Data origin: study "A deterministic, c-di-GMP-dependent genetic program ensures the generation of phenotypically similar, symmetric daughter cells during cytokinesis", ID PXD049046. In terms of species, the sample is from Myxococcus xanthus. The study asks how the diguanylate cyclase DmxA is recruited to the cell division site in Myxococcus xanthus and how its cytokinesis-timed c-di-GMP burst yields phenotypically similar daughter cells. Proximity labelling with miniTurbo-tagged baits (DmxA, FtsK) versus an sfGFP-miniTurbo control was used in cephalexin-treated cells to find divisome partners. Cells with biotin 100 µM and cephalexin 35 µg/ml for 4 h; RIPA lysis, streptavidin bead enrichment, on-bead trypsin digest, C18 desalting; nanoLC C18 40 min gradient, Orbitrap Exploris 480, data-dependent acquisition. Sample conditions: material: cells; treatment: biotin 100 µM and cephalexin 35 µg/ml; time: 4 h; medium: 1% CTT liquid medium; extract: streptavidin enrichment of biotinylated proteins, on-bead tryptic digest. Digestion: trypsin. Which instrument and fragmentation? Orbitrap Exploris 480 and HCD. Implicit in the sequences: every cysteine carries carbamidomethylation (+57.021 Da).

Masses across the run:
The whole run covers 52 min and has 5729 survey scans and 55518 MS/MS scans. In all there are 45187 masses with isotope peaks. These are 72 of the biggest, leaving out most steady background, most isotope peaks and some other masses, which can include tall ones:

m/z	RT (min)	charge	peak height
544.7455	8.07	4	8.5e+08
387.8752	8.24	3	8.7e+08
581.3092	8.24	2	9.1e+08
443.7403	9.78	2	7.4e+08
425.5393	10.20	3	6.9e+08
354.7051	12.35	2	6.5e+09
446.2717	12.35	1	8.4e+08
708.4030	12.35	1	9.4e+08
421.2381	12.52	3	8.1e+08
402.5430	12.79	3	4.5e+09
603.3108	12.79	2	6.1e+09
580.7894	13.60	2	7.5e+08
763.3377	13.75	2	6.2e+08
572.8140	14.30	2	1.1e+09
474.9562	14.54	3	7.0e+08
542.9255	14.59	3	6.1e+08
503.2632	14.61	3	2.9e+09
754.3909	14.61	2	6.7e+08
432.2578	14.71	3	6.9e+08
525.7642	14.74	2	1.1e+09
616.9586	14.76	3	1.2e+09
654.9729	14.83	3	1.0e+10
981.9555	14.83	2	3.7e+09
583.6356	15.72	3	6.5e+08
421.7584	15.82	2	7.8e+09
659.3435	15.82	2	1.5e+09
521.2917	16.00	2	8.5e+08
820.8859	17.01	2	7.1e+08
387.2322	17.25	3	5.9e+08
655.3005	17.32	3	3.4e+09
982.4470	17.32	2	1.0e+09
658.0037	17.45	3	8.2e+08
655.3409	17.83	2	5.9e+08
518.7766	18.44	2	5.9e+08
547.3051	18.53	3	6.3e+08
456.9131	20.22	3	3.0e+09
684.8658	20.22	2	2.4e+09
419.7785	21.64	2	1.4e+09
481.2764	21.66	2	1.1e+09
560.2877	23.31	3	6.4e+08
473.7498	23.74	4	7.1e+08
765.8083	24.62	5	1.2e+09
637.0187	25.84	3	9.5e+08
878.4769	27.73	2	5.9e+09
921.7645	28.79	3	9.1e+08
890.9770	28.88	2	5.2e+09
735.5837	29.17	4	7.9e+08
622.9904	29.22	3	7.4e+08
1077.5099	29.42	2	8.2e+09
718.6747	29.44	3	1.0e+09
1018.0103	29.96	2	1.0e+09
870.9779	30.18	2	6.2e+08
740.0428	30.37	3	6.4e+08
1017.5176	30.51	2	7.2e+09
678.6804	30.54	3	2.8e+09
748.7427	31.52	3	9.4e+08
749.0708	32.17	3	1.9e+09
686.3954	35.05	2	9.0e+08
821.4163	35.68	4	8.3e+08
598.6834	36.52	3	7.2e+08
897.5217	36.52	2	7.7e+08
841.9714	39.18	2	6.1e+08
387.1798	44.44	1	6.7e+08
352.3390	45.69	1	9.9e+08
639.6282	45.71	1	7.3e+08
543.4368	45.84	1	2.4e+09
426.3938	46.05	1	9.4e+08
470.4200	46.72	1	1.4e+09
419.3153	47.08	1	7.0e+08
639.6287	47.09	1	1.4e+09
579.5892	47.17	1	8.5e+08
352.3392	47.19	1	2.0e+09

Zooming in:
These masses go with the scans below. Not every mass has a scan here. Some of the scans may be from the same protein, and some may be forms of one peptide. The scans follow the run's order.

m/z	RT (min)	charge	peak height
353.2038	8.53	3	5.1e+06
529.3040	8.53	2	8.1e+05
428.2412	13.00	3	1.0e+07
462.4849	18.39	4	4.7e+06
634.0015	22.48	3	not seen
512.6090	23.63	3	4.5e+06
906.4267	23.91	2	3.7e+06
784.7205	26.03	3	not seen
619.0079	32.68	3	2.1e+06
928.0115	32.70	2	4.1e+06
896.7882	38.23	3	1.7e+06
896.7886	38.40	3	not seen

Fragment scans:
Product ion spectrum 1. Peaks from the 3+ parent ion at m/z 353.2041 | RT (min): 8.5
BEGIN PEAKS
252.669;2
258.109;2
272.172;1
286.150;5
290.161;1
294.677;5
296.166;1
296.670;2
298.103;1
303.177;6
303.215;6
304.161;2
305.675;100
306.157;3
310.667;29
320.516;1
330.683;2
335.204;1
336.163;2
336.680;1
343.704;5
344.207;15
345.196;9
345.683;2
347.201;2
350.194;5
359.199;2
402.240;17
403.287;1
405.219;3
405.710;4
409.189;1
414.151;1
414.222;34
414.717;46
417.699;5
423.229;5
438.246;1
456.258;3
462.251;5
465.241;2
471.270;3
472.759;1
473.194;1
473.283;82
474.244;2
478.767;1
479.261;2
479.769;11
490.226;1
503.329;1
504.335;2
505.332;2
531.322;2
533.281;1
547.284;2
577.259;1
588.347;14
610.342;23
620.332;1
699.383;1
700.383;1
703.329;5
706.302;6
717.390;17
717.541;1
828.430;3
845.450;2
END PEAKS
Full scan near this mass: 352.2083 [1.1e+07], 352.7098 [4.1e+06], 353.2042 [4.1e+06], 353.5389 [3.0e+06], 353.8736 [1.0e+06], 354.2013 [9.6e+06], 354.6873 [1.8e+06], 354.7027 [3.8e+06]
Putative peptide: VLQEGEVKR
Match probability: 0.99
Source protein: Response regulator HsfA (hsfA, Q93Q39)
Fragment ions: 414.717 -> y(7)-NH3^2+; 414.222 -> y(7)-H2O^2+; 717.390 -> y(6); 588.347 -> y(5); 479.769 -> y(8)^2+; 303.215 -> y(2); 423.229 -> y(7)^2+; 294.677 -> y(5)^2+; 350.194 -> y(6)-H2O^2+; 828.430 -> y(7)-NH3; 359.199 -> y(6)^2+; 845.450 -> y(7); 347.201 -> p-H2O^3+; 531.322 -> y(4); 699.383 -> y(6)-H2O

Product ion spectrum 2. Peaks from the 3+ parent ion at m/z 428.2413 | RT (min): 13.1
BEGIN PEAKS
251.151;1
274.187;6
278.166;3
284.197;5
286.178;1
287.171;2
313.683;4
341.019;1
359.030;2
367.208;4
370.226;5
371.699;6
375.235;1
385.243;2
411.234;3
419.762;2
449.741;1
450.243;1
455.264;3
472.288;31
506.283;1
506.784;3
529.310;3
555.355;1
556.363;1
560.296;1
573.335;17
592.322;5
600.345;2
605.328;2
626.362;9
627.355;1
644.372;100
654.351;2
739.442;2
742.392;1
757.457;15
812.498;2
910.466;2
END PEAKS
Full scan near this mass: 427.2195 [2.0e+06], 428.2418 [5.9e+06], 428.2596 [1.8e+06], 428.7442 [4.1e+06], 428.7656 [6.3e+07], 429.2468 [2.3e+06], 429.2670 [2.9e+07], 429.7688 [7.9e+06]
Putative peptide: VGANEPVKVDVR
Match probability: 0.90
Source protein: Response regulator HsfA (hsfA, Q93Q39)
Fragment ions: 274.187 -> y(2); 592.322 -> y(11)^2+; 812.498 -> y(7)
Likely interfering peptide: VLATPVTR/2 at m/z 428.77, with 284.197 -> b(3); 375.235 -> y(3); 385.243 -> b(4); 472.288 -> y(4); 573.335 -> y(5); 644.372 -> y(6); 757.457 -> y(7)

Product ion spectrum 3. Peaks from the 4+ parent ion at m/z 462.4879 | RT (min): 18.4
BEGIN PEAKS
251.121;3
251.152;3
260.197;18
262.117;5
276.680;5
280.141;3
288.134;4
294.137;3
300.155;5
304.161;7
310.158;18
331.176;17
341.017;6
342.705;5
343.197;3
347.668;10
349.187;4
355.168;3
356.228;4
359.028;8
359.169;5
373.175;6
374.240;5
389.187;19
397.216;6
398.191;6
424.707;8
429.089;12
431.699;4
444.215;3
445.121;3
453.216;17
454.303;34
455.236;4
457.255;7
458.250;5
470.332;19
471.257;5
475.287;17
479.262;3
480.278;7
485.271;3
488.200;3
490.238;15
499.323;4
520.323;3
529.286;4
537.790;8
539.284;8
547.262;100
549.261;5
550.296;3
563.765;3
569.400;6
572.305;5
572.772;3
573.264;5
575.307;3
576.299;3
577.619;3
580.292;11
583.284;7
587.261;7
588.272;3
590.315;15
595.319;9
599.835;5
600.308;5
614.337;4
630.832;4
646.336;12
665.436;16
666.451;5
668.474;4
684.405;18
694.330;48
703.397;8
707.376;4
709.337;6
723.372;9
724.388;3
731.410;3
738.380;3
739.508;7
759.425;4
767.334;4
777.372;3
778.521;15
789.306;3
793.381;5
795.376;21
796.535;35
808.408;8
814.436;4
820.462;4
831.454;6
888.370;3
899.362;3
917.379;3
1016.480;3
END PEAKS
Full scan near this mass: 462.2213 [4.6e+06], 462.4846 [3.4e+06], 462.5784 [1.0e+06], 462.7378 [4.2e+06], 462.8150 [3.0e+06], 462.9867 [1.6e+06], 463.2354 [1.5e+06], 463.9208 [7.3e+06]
Putative peptide: VKDEDWDKQLDTNLK
Match probability: 0.90
Source protein: 3-oxoacyl-[acyl-carrier-protein] reductase (BHS09_23625, A0AAE6G2J4)
Fragment ions: 260.197 -> y(2); 475.287 -> y(4); 590.315 -> y(5); 537.790 -> y(9)^2+; 703.397 -> y(6); 583.284 -> y(14)^3+; 587.261 -> b(5); 480.278 -> y(8)^2+; 831.454 -> y(7); 374.240 -> y(3); 572.305 -> y(5)-H2O; 814.436 -> y(7)-NH3; 529.286 -> y(9)-NH3^2+; 630.832 -> y(10)^2+; 343.197 -> b(3); 563.765 -> b(9)-H2O^2+; 572.772 -> b(9)^2+; 1016.480 -> b(8); 294.137 -> b(5)^2+; 888.370 -> b(7)
Likely interfering peptide: KGAVVPLLK/2 at m/z 462.82, with 356.228 -> b(4); 470.332 -> y(4); 569.400 -> y(5); 665.436 -> b(7); 668.474 -> y(6); 739.508 -> y(7); 778.521 -> b(8)

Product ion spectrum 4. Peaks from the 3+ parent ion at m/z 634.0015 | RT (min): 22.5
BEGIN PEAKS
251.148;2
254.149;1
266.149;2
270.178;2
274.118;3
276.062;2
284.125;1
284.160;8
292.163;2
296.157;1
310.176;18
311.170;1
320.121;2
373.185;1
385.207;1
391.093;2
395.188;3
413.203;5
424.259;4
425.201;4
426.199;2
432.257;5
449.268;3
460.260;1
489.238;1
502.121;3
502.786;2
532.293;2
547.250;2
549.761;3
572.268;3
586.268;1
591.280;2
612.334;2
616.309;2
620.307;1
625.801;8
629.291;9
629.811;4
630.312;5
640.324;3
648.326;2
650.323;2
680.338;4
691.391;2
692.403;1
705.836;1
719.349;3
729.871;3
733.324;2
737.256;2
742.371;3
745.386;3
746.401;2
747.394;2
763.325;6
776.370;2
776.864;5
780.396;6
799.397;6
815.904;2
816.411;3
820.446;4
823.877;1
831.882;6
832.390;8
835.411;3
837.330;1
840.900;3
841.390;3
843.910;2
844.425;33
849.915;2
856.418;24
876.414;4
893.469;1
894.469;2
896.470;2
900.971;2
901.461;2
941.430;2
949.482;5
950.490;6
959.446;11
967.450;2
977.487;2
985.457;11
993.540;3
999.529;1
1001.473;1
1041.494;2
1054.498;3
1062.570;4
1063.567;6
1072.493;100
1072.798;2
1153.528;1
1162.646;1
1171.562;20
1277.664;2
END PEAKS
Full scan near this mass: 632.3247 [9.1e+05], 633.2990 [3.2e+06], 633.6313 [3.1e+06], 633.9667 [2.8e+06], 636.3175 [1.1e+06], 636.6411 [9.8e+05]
Putative peptide: VIGATVTPMAVDVADRER
Match probability: 0.99
Source protein: Polyketide synthase type I (MXAN_4529, Q1D3S6)
Fragment ions: 844.425 -> y(16)^2+; 629.291 -> y(5)-NH3; 780.396 -> y(14)^2+; 630.312 -> y(11)^2+ 13C; 424.259 -> b(5)-H2O; 629.811 -> y(11)^2+; 680.338 -> y(12)^2+; 729.871 -> y(13)^2+; 816.411 -> y(15)^2+ 13C; 745.386 -> y(6); 835.411 -> y(16)-H2O^2+; 270.178 -> b(3); 900.971 -> y(17)^2+; 815.904 -> y(15)^2+; 460.260 -> y(3)

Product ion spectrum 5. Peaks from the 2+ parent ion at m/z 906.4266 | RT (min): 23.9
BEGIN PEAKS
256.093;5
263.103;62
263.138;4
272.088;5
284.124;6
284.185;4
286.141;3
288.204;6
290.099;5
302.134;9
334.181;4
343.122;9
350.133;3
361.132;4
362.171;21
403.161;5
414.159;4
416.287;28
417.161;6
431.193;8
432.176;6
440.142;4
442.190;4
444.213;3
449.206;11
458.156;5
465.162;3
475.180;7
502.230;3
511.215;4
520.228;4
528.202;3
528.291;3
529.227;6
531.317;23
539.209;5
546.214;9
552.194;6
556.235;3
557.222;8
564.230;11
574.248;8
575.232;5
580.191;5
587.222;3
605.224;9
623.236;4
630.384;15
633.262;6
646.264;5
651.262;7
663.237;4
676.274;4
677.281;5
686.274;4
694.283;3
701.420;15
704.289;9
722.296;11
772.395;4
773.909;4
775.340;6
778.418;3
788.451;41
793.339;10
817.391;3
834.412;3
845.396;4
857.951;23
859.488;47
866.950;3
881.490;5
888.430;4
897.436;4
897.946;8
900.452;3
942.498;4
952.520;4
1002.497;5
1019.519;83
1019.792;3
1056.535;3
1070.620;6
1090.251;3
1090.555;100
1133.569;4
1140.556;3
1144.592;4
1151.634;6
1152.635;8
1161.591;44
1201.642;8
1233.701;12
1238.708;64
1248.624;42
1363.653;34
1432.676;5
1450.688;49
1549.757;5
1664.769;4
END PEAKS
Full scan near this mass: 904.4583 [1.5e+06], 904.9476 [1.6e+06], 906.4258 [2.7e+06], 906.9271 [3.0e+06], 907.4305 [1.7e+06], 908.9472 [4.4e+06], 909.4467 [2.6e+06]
Putative peptide: FDVSDSAACASAVDGIVK
Match probability: 0.99
Source protein: 3-oxoacyl-[acyl-carrier-protein] reductase (BHS09_23625, A0AAE6G2J4)
Fragment ions: 1090.555 -> y(11); 1019.519 -> y(10); 263.103 -> b(2); 1450.688 -> y(15); 859.488 -> y(9); 1161.591 -> y(12); 1248.624 -> y(13); 788.451 -> y(8); 1363.653 -> y(14); 416.287 -> y(4); 531.317 -> y(5); 362.171 -> b(3); 701.420 -> y(7); 630.384 -> y(6); 722.296 -> b(7); 564.230 -> b(5); 449.206 -> b(4); 793.339 -> b(8); 302.134 -> internal DVS; 704.289 -> b(7)-H2O; 431.193 -> b(4)-H2O; 651.262 -> b(6); 417.161 -> internal DVSD; 284.124 -> internal DVS-H2O; 1549.757 -> y(16); 272.088 -> internal SDS-H2O; 1432.676 -> y(15)-H2O; 1002.497 -> y(10)-NH3; 290.099 -> internal SDS; 1664.769 -> y(17); 286.141 -> internal AVD

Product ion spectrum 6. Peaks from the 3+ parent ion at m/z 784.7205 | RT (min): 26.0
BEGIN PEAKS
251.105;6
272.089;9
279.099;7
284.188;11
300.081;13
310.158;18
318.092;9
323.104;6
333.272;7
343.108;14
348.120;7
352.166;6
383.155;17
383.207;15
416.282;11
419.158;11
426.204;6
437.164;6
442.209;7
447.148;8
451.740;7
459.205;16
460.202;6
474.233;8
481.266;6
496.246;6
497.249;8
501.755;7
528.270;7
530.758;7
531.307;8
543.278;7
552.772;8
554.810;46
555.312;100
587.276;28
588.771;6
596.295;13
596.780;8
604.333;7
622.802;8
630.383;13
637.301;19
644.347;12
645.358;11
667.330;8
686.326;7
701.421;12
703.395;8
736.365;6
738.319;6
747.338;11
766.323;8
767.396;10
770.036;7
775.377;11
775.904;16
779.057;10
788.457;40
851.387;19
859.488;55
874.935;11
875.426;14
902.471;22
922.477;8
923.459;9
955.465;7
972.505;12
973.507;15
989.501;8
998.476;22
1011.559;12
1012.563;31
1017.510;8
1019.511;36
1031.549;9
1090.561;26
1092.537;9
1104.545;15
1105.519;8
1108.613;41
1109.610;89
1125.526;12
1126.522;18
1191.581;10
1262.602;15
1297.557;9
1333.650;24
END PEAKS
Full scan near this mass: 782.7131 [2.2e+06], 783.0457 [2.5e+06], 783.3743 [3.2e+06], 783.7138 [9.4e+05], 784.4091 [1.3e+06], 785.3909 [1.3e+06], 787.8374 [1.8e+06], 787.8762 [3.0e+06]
Compared with scan 5, this peptide measures about 540.30 Da heavier. Shared peaks include scan 5's y(4), y(5), y(6), y(7), y(8), y(9), y(10) and y(11). Moved by the same mass: that scan's b(3) to 902.471 (b(8) here), b(4) to 989.501 (b(9) here), b(5) to 1104.545 (b(10) here), b(6) to 1191.581 (b(11) here), b(7) to 1262.602 (b(12) here).
Putative peptide: AEAIRFDVSDSAACASAVDGIVK
Match probability: 0.99
Source protein: 3-oxoacyl-[acyl-carrier-protein] reductase (BHS09_23625, A0AAE6G2J4)
Fragment ions: 859.488 -> y(9); 788.457 -> y(8); 1019.511 -> y(10); 587.276 -> b(11)-H2O^2+; 1090.561 -> y(11); 1333.650 -> b(13); 902.471 -> b(8); 1104.545 -> b(10); 1262.602 -> b(12); 596.295 -> b(11)^2+; 630.383 -> y(6); 701.421 -> y(7); 747.338 -> b(14)^2+; 416.282 -> y(4); 775.377 -> y(16)^2+; 779.057 -> p-NH3^3+; 1191.581 -> b(11); 622.802 -> b(12)-H2O^2+; 531.307 -> y(5); 989.501 -> b(9); 552.772 -> b(10)^2+; 667.330 -> b(13)^2+; 451.740 -> b(8)^2+; 501.755 -> y(10)-NH3^2+; 738.319 -> b(14)-H2O^2+

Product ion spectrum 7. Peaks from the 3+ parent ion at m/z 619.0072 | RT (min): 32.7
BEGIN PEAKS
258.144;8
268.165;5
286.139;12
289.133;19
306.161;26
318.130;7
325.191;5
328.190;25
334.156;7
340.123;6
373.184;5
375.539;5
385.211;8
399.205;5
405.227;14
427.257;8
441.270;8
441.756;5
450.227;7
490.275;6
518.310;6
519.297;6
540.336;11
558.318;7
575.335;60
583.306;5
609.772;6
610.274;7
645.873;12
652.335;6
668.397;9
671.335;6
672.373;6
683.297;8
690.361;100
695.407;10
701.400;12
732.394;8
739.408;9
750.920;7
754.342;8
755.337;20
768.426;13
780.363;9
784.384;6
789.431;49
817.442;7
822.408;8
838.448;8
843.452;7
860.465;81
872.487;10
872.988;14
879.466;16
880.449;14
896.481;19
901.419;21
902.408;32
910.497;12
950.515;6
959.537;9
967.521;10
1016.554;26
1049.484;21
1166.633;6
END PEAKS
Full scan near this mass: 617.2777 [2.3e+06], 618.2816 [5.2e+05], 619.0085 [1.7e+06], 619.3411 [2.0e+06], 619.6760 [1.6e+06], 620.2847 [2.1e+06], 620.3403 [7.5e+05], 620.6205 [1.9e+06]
Putative peptide: LDVLVNNAGVAVDGLVMR
Match probability: 0.99
Source protein: 3-oxoacyl-[acyl-carrier-protein] reductase (BHS09_23625, A0AAE6G2J4)
Fragment ions: 690.361 -> y(6); 860.465 -> y(8); 575.335 -> y(5); 789.431 -> y(7); 306.161 -> y(2); 1016.554 -> y(10); 328.190 -> b(3); 289.133 -> y(2)-NH3; 896.481 -> b(9); 879.466 -> b(9)-NH3; 405.227 -> y(3); 768.426 -> b(7); 286.139 -> internal AVD; 540.336 -> b(5); 959.537 -> y(9); 385.211 -> internal VAVD; 427.257 -> internal DVLV; 441.270 -> b(4); 843.452 -> y(8)-NH3; 518.310 -> y(4)

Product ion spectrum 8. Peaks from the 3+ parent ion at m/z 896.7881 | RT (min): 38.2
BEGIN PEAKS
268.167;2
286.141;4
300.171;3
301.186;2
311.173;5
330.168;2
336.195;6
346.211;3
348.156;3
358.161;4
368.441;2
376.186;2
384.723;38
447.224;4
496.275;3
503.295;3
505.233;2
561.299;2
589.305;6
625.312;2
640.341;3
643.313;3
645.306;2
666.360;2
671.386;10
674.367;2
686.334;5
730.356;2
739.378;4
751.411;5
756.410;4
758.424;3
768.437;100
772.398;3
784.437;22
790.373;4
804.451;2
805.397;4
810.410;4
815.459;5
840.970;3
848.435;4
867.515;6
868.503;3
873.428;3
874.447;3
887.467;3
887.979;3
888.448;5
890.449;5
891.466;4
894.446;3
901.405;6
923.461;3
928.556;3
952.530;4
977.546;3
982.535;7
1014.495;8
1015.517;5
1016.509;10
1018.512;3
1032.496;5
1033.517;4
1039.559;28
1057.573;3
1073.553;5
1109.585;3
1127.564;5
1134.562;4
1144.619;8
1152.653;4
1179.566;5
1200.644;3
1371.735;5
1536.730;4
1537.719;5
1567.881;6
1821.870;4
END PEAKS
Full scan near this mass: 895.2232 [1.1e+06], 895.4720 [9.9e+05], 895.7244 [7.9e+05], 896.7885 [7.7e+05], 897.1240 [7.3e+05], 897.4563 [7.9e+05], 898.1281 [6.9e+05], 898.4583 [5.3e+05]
Putative peptide: GLFEAADGGTIFLDEIGDVPPATQVR
Match probability: 0.90
Source protein: Response regulator HsfA (hsfA, Q93Q39)
Fragment ions: 768.437 -> y(7); 384.723 -> y(7)^2+; 1039.559 -> y(10); 671.386 -> y(6); 1014.495 -> b(11)-H2O; 982.535 -> y(9); 901.405 -> b(10)-H2O; 336.195 -> y(6)^2+; 589.305 -> b(6); 867.515 -> y(8); 1179.566 -> b(12); 751.411 -> y(7)-NH3; 1032.496 -> b(11); 1536.730 -> b(15); 358.161 -> internal LDE; 286.141 -> internal IGD; 1821.870 -> b(18); 447.224 -> b(4); 1152.653 -> y(11); 503.295 -> y(4); 300.171 -> b(3)-H2O; 348.156 -> internal FEA; 505.233 -> internal FLDE; 376.186 -> internal FLD

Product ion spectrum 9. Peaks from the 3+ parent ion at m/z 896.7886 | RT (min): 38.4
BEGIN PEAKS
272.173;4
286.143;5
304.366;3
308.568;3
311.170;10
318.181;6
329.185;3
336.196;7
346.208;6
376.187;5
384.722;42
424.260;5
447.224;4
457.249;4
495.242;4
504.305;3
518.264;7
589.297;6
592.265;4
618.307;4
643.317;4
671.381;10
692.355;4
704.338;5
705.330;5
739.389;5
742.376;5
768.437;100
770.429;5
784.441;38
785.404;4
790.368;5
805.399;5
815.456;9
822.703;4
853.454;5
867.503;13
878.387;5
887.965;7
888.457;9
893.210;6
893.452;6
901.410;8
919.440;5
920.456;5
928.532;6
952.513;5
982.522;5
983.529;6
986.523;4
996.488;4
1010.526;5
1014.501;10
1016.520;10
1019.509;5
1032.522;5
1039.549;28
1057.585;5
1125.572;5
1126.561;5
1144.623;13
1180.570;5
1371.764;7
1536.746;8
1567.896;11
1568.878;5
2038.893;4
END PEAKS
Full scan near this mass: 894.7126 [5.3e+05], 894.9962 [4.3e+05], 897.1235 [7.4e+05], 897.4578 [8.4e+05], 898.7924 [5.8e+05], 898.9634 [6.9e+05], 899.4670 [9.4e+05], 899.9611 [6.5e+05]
The same precursor as scan 8 and at about the same time. Recurring here: that scan's b(6), y(6), y(6)^2+, y(7), y(7)^2+, y(8), y(9) and y(10).
Putative peptide: GLFEAADGGTIFLDEIGDVPPATQVR
Match probability: 0.90
Source protein: Response regulator HsfA (hsfA, Q93Q39)
Fragment ions: 768.437 -> y(7); 384.722 -> y(7)^2+; 1039.549 -> y(10); 867.503 -> y(8); 671.381 -> y(6); 311.170 -> internal TQV-H2O; 1014.501 -> b(11)-H2O; 901.410 -> b(10)-H2O; 336.196 -> y(6)^2+; 518.264 -> b(5); 318.181 -> b(3); 589.297 -> b(6); 982.522 -> y(9); 376.187 -> internal FLD; 447.224 -> b(4); 329.185 -> internal TQV

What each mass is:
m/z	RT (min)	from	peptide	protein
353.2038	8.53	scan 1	VLQEGEVKR	hsfA
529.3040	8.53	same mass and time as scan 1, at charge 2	VLQEGEVKR	hsfA
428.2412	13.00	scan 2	VGANEPVKVDVR	hsfA
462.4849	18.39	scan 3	VKDEDWDKQLDTNLK	3-oxoacyl-[acyl-carrier-protein] reductase (A0AAE6G2J4)
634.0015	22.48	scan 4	VIGATVTPMAVDVADRER	Polyketide synthase type I (Q1D3S6)
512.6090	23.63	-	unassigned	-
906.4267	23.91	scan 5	FDVSDSAACASAVDGIVK	3-oxoacyl-[acyl-carrier-protein] reductase (A0AAE6G2J4)
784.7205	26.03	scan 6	AEAIRFDVSDSAACASAVDGIVK	3-oxoacyl-[acyl-carrier-protein] reductase (A0AAE6G2J4)
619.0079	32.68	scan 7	LDVLVNNAGVAVDGLVMR	3-oxoacyl-[acyl-carrier-protein] reductase (A0AAE6G2J4)
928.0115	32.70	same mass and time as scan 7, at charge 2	LDVLVNNAGVAVDGLVMR	3-oxoacyl-[acyl-carrier-protein] reductase (A0AAE6G2J4)
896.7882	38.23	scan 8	GLFEAADGGTIFLDEIGDVPPATQVR	hsfA
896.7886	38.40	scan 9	GLFEAADGGTIFLDEIGDVPPATQVR	hsfA

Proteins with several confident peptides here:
- Scans 1, 2, 8 and 9: 3 peptides of Response regulator HsfA (hsfA, Q93Q39). These scans cover residues 234-259 and 263-283 of its 485 residues.
- Scans 3, 5, 6 and 7: 4 peptides of 3-oxoacyl-[acyl-carrier-protein] reductase (BHS09_23625, A0AAE6G2J4). These scans cover residues 59-81 and 86-118 of its 249 residues.